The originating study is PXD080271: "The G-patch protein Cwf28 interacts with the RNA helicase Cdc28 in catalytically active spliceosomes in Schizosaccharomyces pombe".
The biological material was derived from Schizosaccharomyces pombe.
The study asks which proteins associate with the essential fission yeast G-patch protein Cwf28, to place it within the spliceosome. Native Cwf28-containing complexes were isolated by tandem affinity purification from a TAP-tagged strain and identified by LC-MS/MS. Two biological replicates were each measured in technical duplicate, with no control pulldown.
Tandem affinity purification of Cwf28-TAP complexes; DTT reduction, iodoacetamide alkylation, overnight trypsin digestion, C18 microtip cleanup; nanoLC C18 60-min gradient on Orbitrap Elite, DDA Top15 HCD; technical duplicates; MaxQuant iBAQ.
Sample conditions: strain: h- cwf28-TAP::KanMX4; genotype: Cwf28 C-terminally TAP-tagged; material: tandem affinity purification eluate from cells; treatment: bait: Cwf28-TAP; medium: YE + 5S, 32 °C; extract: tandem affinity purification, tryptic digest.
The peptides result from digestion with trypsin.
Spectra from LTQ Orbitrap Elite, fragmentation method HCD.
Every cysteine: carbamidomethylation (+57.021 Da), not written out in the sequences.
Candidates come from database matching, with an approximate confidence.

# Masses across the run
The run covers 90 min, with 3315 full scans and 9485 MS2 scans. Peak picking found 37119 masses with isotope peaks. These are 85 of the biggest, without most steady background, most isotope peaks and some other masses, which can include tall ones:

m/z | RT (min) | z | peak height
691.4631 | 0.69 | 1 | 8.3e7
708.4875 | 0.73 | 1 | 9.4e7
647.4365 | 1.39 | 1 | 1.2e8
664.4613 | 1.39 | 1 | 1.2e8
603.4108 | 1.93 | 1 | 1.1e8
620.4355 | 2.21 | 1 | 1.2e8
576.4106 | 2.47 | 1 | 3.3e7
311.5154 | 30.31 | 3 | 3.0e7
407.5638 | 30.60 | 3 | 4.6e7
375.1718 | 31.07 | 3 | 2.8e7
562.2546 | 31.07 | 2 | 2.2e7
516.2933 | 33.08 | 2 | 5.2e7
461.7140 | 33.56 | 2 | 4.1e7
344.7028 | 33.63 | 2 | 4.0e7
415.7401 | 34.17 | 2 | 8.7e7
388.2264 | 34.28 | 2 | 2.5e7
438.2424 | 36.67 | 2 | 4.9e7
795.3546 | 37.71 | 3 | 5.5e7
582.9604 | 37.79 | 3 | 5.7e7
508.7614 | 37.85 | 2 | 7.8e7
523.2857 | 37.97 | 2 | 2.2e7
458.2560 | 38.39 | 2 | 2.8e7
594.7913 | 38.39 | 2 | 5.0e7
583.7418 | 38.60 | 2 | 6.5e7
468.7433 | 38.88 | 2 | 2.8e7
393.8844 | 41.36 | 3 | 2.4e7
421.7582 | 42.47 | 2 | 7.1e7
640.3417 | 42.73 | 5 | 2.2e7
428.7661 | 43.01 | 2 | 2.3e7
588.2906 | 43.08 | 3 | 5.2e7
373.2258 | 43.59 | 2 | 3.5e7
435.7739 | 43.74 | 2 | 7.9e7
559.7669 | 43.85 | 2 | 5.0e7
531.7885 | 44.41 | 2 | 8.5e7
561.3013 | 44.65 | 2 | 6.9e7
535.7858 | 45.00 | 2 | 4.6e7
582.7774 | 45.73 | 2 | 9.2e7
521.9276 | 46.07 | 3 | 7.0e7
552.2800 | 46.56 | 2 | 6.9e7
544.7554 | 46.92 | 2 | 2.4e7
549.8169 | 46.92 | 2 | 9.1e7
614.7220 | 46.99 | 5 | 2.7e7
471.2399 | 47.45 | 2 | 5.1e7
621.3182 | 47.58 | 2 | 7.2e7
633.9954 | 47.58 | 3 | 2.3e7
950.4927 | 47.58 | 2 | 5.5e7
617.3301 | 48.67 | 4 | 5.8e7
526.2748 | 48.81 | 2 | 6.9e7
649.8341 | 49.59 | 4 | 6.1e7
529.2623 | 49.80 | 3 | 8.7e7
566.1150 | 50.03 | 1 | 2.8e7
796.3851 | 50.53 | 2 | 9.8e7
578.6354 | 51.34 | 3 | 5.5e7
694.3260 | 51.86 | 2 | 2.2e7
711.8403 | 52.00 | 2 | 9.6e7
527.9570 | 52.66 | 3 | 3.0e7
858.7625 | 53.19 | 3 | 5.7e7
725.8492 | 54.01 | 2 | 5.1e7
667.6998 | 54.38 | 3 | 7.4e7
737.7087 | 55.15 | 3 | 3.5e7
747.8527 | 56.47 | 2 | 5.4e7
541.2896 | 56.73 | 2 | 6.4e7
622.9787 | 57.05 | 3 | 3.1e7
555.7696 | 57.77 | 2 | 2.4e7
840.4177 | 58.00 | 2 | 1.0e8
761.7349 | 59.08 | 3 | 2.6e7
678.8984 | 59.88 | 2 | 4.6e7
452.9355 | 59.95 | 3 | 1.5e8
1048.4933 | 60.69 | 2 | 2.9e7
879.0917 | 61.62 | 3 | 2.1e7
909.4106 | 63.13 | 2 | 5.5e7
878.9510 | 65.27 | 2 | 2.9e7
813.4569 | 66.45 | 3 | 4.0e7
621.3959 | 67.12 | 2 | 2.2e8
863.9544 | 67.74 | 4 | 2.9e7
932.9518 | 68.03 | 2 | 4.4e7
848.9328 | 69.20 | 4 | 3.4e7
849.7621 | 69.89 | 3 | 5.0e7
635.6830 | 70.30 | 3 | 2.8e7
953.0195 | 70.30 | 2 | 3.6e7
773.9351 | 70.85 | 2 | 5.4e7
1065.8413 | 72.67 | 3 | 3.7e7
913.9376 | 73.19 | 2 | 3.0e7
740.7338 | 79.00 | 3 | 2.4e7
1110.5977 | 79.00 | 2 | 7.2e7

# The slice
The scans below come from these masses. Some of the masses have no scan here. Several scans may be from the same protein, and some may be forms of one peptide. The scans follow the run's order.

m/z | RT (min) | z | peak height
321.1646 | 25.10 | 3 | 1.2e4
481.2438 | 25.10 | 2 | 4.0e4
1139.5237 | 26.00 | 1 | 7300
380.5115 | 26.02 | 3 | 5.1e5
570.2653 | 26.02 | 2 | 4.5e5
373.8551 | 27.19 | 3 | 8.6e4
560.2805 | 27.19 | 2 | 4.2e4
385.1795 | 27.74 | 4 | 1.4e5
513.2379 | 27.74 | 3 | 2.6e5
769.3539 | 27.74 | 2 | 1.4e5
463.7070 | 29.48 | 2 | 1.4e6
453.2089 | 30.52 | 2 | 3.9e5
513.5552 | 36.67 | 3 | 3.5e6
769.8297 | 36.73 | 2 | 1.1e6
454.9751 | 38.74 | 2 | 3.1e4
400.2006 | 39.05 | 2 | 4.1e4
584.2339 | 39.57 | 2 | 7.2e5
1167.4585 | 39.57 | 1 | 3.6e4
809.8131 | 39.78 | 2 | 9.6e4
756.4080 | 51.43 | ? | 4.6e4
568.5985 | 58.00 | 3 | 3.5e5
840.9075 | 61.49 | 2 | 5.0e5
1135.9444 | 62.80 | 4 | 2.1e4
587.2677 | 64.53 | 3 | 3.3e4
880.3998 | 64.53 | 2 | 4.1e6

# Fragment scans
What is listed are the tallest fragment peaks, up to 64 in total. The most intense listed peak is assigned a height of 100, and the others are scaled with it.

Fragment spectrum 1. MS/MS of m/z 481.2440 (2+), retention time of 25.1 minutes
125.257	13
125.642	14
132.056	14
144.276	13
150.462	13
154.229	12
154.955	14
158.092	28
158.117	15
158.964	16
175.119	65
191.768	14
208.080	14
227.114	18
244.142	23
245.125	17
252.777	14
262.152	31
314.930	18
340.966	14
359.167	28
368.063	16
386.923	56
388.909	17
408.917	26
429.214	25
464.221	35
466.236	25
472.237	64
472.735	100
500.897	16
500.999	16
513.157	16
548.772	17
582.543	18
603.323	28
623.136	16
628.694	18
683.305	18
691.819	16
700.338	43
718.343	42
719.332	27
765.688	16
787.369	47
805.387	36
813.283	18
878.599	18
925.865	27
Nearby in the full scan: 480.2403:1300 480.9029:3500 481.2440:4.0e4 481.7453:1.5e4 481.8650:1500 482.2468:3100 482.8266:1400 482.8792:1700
Call: SRDNNLSR - fairly confident
Assignments: 158.092 y1-NH3 | 175.119 y1 | 227.114 b2-NH3 | 244.142 b2 | 245.125 y2-NH3 | 262.152 y2 | 359.167 b3 | 429.214 y7-NH3^2 | 472.237 prec-H2O^2 | 472.735 prec-NH3^2 | 603.323 y5 | 683.305 b6-NH3 | 700.338 b6 | 718.343 y6 | 787.369 b7

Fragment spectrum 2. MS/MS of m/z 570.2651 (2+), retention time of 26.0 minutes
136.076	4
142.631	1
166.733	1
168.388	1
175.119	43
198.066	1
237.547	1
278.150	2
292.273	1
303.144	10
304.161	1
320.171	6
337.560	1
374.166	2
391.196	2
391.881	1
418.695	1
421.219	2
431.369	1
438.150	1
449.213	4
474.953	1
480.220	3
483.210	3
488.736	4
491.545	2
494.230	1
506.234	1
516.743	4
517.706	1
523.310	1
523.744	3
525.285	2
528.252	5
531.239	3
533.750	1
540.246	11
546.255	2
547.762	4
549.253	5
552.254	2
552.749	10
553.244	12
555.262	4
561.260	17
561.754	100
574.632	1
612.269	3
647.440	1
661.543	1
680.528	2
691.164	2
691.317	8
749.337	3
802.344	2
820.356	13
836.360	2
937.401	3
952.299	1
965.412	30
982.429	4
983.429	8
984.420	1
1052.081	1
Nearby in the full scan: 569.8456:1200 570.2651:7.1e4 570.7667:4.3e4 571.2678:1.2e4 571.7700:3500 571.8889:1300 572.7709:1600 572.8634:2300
Call: YREYHSER - confident
Assignments: 136.076 immonium Y | 175.119 y1 | 303.144 b2-NH3 | 304.161 y2 | 320.171 b2 | 374.166 y3-NH3 | 391.196 y3 | 418.695 b6^2 | 421.219 a3 | 449.213 b3 | 480.220 y7-NH3^2 | 483.210 b7^2 | 488.736 y7^2 | 528.252 y4 | 561.260 prec-H2O^2 | 561.754 prec-NH3^2 | 612.269 b4 | 691.317 y5 | 749.337 b5 | 802.344 y6-H2O | 820.356 y6 | 836.360 b6 | 965.412 b7

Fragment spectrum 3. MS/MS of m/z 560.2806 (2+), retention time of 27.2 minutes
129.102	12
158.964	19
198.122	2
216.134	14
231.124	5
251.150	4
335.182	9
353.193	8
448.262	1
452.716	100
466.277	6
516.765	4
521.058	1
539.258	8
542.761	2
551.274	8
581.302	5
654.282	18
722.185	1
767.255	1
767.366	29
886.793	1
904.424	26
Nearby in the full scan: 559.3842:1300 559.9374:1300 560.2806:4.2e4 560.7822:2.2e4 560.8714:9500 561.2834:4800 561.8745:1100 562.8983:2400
Call: SKHLDYNSR - confident
Assignments: 198.122 b2-H2O | 216.134 b2 | 251.150 int HL | 335.182 b3-H2O | 353.193 b3 | 448.262 b4-H2O | 452.716 y7^2 | 466.277 b4 | 516.765 y8^2 | 539.258 y4 | 551.274 prec-H2O^2 | 581.302 b5 | 654.282 y5 | 767.366 y6 | 904.424 y7

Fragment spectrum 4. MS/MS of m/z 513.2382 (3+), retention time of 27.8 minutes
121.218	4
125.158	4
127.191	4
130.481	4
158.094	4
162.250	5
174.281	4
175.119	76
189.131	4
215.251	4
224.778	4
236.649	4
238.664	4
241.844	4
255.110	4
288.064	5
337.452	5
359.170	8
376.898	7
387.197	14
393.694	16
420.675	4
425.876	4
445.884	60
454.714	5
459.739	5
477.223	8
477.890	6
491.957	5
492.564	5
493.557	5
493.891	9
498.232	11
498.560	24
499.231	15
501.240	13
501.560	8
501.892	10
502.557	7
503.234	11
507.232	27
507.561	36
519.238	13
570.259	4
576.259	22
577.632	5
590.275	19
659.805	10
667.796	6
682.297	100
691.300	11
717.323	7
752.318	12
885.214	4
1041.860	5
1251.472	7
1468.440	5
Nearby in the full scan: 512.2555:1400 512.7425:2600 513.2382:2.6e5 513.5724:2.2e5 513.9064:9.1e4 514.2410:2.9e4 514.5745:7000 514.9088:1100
Call: SDRYTERENPDR - confident
Assignments: 158.094 y1-NH3 | 175.119 y1 | 359.170 b3 | 387.197 y3 | 393.694 y6^2 | 445.884 y10^3 | 454.714 b7^2 | 501.240 y4 | 507.232 prec-H2O^3 | 507.561 prec-NH3^3 | 519.238 b8^2 | 576.259 b9^2 | 590.275 y9^2 | 659.805 y10-NH3^2 | 682.297 b11^2 | 717.323 y11-NH3^2 | 752.318 b6

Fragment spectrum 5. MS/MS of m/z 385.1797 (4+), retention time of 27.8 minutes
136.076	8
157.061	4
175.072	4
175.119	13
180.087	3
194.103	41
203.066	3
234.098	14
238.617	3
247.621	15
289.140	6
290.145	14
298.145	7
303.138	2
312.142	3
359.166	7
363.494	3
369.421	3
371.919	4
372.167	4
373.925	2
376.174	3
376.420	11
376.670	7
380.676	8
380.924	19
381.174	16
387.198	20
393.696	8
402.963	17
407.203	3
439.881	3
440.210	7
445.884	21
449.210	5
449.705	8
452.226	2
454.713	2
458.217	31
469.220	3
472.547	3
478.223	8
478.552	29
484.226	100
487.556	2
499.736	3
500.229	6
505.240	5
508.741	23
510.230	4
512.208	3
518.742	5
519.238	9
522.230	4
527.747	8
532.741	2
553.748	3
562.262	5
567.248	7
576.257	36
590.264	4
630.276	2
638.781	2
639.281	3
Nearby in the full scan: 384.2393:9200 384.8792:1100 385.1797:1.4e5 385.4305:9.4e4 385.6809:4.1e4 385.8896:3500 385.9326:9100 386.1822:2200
Same neutral mass as scan 4, in a different charge state and at about the same time. The peaks in common include scan 4's b3, b7^2, b8^2, b9^2, y1, y3, y6^2 and y10^3.
Call: SDRYTERENPDR - confident
Assignments: 136.076 immonium Y | 175.072 a2 | 175.119 y1 | 180.087 b3^2 | 194.103 y3^2 | 203.066 b2 | 290.145 y2 | 303.138 b5-H2O^2 | 312.142 b5^2 | 359.166 b3 | 380.676 prec-H2O^4 | 380.924 prec-NH3^4 | 381.174 prec-NH3^4 13C | 387.198 y3 | 393.696 y6^2 | 445.884 y10^3 | 449.210 y7-H2O^2 | 449.705 y7-NH3^2 | 454.713 b7^2 | 458.217 y7^2 | 484.226 y11^3 | 499.736 y8-H2O^2 | 500.229 y8-NH3^2 | 508.741 y8^2 | 510.230 b8-H2O^2 | 519.238 b8^2 | 522.230 b4 | 567.248 b9-H2O^2 | 576.257 b9^2

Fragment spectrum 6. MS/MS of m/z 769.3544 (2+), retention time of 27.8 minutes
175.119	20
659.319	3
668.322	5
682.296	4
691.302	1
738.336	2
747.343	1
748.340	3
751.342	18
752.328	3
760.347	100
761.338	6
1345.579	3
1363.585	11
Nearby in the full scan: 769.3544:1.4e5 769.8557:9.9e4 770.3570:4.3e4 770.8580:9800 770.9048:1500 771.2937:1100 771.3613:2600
Call: SDRYTERENPDR - fairly confident
Assignments: 175.119 y1 | 659.319 y10-H2O^2 | 668.322 y10^2 | 682.296 b11^2 | 760.347 prec-H2O^2 | 1345.579 b11-H2O | 1363.585 b11

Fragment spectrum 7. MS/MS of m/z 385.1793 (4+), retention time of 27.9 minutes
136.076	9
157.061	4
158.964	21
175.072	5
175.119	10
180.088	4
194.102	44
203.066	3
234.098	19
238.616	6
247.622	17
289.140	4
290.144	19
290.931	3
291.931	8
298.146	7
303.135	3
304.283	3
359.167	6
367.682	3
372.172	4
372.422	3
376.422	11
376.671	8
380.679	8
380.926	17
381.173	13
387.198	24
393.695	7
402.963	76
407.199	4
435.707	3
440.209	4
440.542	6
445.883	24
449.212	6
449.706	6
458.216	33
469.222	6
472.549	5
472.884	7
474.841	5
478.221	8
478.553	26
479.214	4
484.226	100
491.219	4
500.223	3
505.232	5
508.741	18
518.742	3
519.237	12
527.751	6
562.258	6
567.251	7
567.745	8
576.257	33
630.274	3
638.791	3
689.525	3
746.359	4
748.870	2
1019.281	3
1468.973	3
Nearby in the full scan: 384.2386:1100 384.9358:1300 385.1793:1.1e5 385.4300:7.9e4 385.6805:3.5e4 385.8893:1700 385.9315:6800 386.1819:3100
The same precursor as scan 5 and at about the same time. Shared peaks include scan 5's y2, y3, y3^2, y6^2, y7^2, y8^2, y10^3 and y11^3.
Call: SDRYTERENPDR - confident
Assignments: 136.076 immonium Y | 175.072 a2 | 175.119 y1 | 180.088 b3^2 | 194.102 y3^2 | 203.066 b2 | 290.144 y2 | 303.135 b5-H2O^2 | 359.167 b3 | 380.679 prec-H2O^4 | 380.926 prec-NH3^4 | 381.173 prec-NH3^4 13C | 387.198 y3 | 393.695 y6^2 | 445.883 y10^3 | 449.212 y7-H2O^2 | 449.706 y7-NH3^2 | 458.216 y7^2 | 484.226 y11^3 | 500.223 y8-NH3^2 | 508.741 y8^2 | 519.237 b8^2 | 567.251 b9-H2O^2 | 567.745 b9-NH3^2 | 576.257 b9^2

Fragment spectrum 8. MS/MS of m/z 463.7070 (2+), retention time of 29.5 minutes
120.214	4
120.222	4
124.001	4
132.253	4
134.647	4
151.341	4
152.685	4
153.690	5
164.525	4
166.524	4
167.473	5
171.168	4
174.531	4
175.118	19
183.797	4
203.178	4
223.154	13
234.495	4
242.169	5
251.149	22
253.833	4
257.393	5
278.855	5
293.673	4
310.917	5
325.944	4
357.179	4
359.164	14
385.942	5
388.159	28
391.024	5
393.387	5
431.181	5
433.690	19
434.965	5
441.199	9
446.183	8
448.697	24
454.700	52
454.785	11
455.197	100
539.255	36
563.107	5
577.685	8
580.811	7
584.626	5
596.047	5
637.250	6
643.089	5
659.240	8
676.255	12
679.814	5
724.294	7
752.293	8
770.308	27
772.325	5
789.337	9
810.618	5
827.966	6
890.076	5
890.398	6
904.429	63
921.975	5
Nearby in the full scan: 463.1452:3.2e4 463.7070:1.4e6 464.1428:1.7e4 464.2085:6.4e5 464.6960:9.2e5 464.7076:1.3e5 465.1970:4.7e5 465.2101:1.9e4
Call: HLDYNSR, carrying a sodium ion in place of a proton (+21.982 Da) at an undetermined site - fairly confident
Assignments: 175.118 y1 | 223.154 a2 | 251.149 b2 | 359.164 y3-NH3 | 388.159 b3 | 454.700 prec-H2O^2 | 455.197 prec-NH3^2 | 539.255 y4 | 659.240 y5-NH3 | 676.255 y5 | 724.294 a6 | 752.293 b6 | 772.325 y6-NH3

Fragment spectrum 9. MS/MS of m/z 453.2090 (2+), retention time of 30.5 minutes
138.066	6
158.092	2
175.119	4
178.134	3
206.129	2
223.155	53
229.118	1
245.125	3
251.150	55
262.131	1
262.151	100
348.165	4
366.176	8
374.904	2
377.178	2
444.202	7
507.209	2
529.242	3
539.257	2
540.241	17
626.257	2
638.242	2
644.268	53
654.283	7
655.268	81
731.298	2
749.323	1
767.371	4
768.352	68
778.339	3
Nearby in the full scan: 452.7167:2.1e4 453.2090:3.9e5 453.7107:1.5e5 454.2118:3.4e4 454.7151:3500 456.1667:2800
Against scan 8, the neutral mass is about 21.00 Da lighter. Shared peaks include scan 8's b2 and y1. Shifted by that mass: that scan's b6 to 731.298, y5 to 655.268.
Call: HLDYN(+0.98)SR - confident
Assignments: 158.092 y1-NH3 | 175.119 y1 | 223.155 a2 | 229.118 int LD | 245.125 y2-NH3 | 251.150 b2 | 262.151 y2 | 348.165 b3-H2O | 366.176 b3 | 377.178 y3 | 444.202 prec-H2O^2 | 507.209 int LDYN(+0.98) | 529.242 b4 | 540.241 y4 | 626.257 b5-H2O | 638.242 y5-NH3 | 644.268 b5 | 655.268 y5 | 731.298 b6 | 768.352 y6

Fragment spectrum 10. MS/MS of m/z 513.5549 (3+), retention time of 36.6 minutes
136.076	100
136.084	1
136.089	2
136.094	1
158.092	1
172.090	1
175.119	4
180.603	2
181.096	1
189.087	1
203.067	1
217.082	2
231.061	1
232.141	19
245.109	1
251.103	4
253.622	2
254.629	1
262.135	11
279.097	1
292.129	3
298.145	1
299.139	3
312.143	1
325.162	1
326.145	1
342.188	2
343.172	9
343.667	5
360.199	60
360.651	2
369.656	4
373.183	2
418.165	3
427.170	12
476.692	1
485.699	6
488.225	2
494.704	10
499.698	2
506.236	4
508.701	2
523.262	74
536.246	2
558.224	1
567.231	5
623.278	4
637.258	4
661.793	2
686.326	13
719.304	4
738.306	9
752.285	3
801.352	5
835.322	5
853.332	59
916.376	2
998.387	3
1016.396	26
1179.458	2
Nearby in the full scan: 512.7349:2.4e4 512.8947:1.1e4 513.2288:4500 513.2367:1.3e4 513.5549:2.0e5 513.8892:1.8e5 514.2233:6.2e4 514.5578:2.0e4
Call: TDRYSDDYYQGR - confident
Assignments: 136.076 immonium Y | 158.092 y1-NH3 | 172.090 y3-NH3^2 | 175.119 y1 | 180.603 y3^2 | 189.087 a2 | 203.067 int SD | 217.082 b2 | 231.061 int DD | 232.141 y2 | 251.103 int YS | 253.622 y4-NH3^2 | 262.135 y4^2 | 279.097 int DY | 292.129 int YQ | 312.143 b5^2 | 342.188 y3-H2O | 343.172 y3-NH3 | 343.667 y5^2 | 360.199 y3 | 360.651 b6-H2O^2 | 369.656 b6^2 | 373.183 b3 | 418.165 b7-H2O^2 | 427.170 b7^2 | 499.698 b8-H2O^2 | 506.236 y4-NH3 | 508.701 b8^2 | 523.262 y4 | 536.246 b4 | 623.278 b5 | 661.793 y10^2 | 686.326 y5 | 719.304 y11^2 | 738.306 b6 | 801.352 y6 | 835.322 b7-H2O | 853.332 b7 | 916.376 y7 | 998.387 b8-H2O | 1016.396 b8 | 1179.458 b9

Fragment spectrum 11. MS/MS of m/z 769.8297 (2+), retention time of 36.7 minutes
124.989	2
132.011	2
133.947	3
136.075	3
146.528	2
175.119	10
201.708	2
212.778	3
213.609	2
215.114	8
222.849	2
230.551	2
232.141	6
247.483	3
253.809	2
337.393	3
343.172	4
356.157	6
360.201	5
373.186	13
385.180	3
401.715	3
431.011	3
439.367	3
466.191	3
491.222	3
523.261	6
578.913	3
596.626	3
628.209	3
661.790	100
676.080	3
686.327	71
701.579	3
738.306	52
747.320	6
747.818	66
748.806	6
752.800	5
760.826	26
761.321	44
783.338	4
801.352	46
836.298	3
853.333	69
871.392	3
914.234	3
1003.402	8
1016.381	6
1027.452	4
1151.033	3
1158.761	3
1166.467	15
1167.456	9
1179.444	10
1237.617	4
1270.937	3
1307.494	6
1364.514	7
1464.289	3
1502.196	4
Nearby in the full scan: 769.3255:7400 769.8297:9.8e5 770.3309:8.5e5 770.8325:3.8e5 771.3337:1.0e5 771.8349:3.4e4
The same neutral mass as scan 10, at another charge and at about the same time. Recurring here: scan 10's b9, y1, y2, y3, y4, y5, y6 and y10^2.
Call: TDRYSDDYYQGR - confident
Assignments: 136.075 immonium Y | 175.119 y1 | 215.114 y2-NH3 | 232.141 y2 | 343.172 y3-NH3 | 356.157 b3-NH3 | 360.201 y3 | 373.186 b3 | 523.261 y4 | 661.790 y10^2 | 686.327 y5 | 738.306 b6 | 760.826 prec-H2O^2 | 761.321 prec-NH3^2 | 783.338 y6-H2O | 801.352 y6 | 836.298 b7-NH3 | 853.333 b7 | 1003.402 y8 | 1016.381 b8 | 1166.467 y9 | 1179.444 b9 | 1307.494 b10 | 1364.514 b11

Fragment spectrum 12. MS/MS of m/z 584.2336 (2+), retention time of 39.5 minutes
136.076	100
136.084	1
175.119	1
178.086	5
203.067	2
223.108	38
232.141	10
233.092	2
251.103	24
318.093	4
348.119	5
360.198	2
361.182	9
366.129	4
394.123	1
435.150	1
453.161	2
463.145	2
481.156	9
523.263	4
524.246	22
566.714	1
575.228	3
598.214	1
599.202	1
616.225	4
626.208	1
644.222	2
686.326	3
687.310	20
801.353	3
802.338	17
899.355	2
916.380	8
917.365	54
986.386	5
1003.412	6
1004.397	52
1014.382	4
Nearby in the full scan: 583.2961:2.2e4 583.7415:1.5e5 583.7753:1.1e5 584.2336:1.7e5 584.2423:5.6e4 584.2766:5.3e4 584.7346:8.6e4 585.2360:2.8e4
Call: YSDDYYQ(+0.98)GR - confident
Assignments: 136.076 immonium Y | 175.119 y1 | 203.067 int SD | 223.108 a2 | 232.141 y2 | 233.092 b2-H2O | 251.103 b2 | 318.093 int SDD | 348.119 b3-H2O | 361.182 y3 | 366.129 b3 | 394.123 int DDY | 453.161 a4 | 463.145 b4-H2O | 481.156 b4 | 524.246 y4 | 575.228 prec-H2O^2 | 616.225 a5 | 626.208 b5-H2O | 644.222 b5 | 687.310 y5 | 802.338 y6 | 899.355 y7-H2O | 917.365 y7 | 986.386 y8-H2O | 1004.397 y8

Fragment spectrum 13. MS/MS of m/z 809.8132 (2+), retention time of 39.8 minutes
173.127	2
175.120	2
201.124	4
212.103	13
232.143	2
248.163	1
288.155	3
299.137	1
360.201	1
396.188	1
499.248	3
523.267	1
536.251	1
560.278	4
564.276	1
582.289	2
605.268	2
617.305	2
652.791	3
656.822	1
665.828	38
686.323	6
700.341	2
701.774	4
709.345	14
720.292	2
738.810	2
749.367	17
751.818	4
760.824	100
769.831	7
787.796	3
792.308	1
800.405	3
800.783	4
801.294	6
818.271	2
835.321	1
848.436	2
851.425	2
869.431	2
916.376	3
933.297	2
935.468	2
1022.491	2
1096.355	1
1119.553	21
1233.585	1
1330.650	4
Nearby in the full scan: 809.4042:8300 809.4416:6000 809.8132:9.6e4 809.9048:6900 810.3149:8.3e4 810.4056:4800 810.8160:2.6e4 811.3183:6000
Relative to scan 11, the neutral mass is about 79.97 Da heavier. Recurring here: that scan's y1, y2, y3, y4 and y5. Moved by the same mass, divided by the ion's charge: scan 11's b6 to 818.271, b7 to 933.297, b8 to 1096.355, y10^2 to 701.774.
Call: TDRYS(+79.97)DDYYQGR - confident
Assignments: 175.120 y1 | 232.143 y2 | 360.201 y3 | 523.267 y4 | 536.251 b4 | 605.268 b5-H3PO4 | 652.791 y10-H3PO4^2 | 686.323 y5 | 701.774 y10^2 | 720.292 b6-H3PO4 | 760.824 prec-H3PO4^2 | 801.294 prec-NH3^2 | 818.271 b6 | 835.321 b7-H3PO4 | 916.376 y7 | 933.297 b7 | 1096.355 b8

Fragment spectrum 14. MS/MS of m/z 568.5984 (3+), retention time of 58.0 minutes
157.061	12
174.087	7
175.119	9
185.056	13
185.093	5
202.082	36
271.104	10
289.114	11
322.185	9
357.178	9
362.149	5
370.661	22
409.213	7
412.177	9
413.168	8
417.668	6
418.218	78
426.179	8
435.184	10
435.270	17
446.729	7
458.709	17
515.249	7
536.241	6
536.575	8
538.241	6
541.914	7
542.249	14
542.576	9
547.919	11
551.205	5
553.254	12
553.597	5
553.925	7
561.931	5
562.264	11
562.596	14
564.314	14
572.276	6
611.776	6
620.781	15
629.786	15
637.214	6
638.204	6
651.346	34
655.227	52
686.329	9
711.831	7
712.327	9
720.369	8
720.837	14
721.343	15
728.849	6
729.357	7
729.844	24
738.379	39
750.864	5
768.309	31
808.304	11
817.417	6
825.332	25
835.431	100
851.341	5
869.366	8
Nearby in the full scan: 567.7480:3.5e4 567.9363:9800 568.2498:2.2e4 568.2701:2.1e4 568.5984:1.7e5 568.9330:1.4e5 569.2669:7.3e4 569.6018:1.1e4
Call: SNSIDNLTPSSELFR + an aluminium ion in place of three protons (+23.958 Da) (site open) - fairly confident
Assignments: 174.087 a2 | 175.119 y1 | 185.056 b2-NH3 | 185.093 int PS | 202.082 b2 | 271.104 b3-H2O | 289.114 b3 | 322.185 y2 | 409.213 y7-H2O^2 | 418.218 y7^2 | 435.270 y3 | 562.596 prec-H2O^3 | 564.314 y4 | 637.214 b6-H2O | 638.204 b6-NH3 | 651.346 y5 | 655.227 b6 | 720.369 y6-H2O | 738.379 y6 | 768.309 b7 | 817.417 y7-H2O | 835.431 y7 | 851.341 b8-H2O | 869.366 b8

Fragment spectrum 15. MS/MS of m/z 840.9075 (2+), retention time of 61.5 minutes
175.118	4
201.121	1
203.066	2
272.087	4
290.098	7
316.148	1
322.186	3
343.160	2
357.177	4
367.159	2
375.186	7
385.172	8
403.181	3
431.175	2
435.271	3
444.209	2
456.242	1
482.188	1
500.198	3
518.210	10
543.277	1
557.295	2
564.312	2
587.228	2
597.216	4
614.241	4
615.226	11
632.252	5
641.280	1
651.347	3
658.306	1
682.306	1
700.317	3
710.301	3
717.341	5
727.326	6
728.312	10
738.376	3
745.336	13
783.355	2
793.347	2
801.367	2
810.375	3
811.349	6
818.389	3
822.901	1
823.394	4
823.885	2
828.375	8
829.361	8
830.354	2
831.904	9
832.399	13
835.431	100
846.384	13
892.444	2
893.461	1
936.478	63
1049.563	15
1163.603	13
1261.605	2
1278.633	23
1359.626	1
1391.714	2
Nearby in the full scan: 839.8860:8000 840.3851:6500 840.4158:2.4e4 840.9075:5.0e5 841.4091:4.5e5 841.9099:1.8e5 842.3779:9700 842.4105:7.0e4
Against scan 14, the neutral mass is about 22.97 Da lighter. The peaks in common include that scan's y1, y2, y3, y4, y5, y6 and y7. Shifted by that mass: scan 14's b6 to 632.252, b7 to 745.336, b8 to 846.384.
Call: SN(+0.98)SIDNLTPSSELFR - confident
Assignments: 175.118 y1 | 201.121 int SI | 203.066 b2 | 272.087 b3-H2O | 290.098 b3 | 316.148 int N(+0.98)SI | 322.186 y2 | 343.160 int IDN | 375.186 a4 | 385.172 b4-H2O | 403.181 b4 | 431.175 int N(+0.98)SID | 435.271 y3 | 444.209 int DNLT | 456.242 int IDNL | 500.198 b5-H2O | 518.210 b5 | 564.312 y4 | 614.241 b6-H2O | 615.226 b6-NH3 | 632.252 b6 | 651.347 y5 | 717.341 a7 | 727.326 b7-H2O | 728.312 b7-NH3 | 738.376 y6 | 745.336 b7 | 818.389 a8 | 828.375 b8-H2O | 829.361 b8-NH3 | 831.904 prec-H2O^2 | 832.399 prec-NH3^2 | 835.431 y7 | 846.384 b8 | 936.478 y8 | 1049.563 y9 | 1163.603 y10 | 1261.605 y11-NH3 | 1278.633 y11 | 1359.626 b13 | 1391.714 y12

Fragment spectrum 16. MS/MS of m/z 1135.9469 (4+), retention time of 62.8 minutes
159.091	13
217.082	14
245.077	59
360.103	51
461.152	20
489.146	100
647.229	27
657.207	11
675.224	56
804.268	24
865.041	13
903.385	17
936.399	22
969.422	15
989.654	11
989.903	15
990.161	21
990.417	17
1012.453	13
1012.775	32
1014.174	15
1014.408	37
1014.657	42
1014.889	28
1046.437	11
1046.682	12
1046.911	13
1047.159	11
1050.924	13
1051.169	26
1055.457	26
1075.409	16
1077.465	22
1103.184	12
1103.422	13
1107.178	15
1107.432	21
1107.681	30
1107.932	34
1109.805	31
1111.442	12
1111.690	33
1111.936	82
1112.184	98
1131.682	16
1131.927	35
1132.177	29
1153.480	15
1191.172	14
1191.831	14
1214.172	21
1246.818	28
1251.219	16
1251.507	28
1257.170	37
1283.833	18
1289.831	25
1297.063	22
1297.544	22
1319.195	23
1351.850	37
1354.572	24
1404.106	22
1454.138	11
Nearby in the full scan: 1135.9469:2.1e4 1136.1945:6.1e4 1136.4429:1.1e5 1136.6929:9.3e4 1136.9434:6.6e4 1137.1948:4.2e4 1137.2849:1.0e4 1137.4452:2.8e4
Call: none found

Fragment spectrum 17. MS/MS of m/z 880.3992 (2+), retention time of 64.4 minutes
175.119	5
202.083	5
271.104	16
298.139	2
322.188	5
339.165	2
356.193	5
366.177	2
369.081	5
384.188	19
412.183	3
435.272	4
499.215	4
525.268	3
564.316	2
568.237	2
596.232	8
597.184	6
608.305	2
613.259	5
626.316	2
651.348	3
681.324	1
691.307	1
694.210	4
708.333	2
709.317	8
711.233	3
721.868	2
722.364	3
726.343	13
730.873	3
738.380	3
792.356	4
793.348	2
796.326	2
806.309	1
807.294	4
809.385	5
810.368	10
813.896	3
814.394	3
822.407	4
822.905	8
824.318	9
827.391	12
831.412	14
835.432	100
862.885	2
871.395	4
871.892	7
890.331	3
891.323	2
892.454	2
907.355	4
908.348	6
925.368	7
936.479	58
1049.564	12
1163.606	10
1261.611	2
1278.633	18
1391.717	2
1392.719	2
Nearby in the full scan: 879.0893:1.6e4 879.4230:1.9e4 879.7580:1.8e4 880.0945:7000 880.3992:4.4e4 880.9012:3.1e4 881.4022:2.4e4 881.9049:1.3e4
Against scan 14, the neutral mass is about 56.01 Da heavier. Recurring here: scan 14's b2, y1, y2, y3, y4, y5, y6 and y7. Shifted by that mass: scan 14's b6 to 711.233, b7 to 824.318, b8 to 925.368.
Call: SNS(+79.97)IDNLTPSSELFR - confident
Assignments: 175.119 y1 | 202.083 b2 | 271.104 b3-H3PO4 | 322.188 y2 | 369.081 b3 | 384.188 b4-H3PO4 | 435.272 y3 | 499.215 b5-H3PO4 | 564.316 y4 | 613.259 b6-H3PO4 | 651.348 y5 | 694.210 b6-NH3 | 711.233 b6 | 726.343 b7-H3PO4 | 730.873 y13-H3PO4^2 | 738.380 y6 | 796.326 a7 | 806.309 b7-H2O | 807.294 b7-NH3 | 824.318 b7 | 827.391 b8-H3PO4 | 831.412 prec-H3PO4^2 | 835.432 y7 | 871.395 prec-H2O^2 | 871.892 prec-NH3^2 | 907.355 b8-H2O | 908.348 b8-NH3 | 925.368 b8 | 936.479 y8 | 1049.564 y9 | 1163.606 y10 | 1261.611 y11-NH3 | 1278.633 y11 | 1391.717 y12 | 1392.719 y12 13C

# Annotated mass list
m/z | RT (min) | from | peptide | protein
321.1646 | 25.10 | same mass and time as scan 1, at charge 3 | SRDNNLSR | cwf28
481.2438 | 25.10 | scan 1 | SRDNNLSR | cwf28
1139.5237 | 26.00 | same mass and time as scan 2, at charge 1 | YREYHSER | cwf28
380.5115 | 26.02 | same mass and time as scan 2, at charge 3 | YREYHSER | cwf28
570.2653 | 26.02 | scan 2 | YREYHSER | cwf28
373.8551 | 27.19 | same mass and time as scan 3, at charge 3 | SKHLDYNSR | cwf28
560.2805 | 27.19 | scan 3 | SKHLDYNSR | cwf28
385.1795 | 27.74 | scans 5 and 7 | SDRYTERENPDR | cwf28
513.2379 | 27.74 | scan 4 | SDRYTERENPDR | cwf28
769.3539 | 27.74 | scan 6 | SDRYTERENPDR | cwf28
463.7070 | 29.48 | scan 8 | HLDYNSR + a sodium ion in place of a proton (+21.982 Da) (site open) | cwf28
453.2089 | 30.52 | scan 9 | HLDYN(+0.98)SR | cwf28
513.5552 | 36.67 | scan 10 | TDRYSDDYYQGR | cwf28
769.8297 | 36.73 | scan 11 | TDRYSDDYYQGR | cwf28
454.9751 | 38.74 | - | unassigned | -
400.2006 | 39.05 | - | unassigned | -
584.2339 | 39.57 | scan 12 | YSDDYYQ(+0.98)GR | cwf28
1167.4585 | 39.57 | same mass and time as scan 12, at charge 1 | YSDDYYQ(+0.98)GR | cwf28
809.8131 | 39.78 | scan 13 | TDRYS(+79.97)DDYYQGR | cwf28
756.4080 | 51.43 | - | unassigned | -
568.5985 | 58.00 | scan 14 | SNSIDNLTPSSELFR and an aluminium ion in place of three protons (+23.958 Da), position not fixed by the fragments | cwf28
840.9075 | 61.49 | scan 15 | SN(+0.98)SIDNLTPSSELFR | cwf28
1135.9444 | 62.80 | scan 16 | unassigned | -
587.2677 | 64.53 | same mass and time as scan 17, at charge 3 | SNS(+79.97)IDNLTPSSELFR | cwf28
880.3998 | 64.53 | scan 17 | SNS(+79.97)IDNLTPSSELFR | cwf28

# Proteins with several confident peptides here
- Scans 1, 2, 3, 4, 5, 6, 7, 8, 9, 10, 11, 12, 13, 14, 15 and 17: 8 peptides of Pre-mRNA-splicing factor cwf28 (cwf28, O43031). These scans cover residues 275-289, 292-299, 305-313, 327-334, 340-351 and 362-373 of its 381 residues.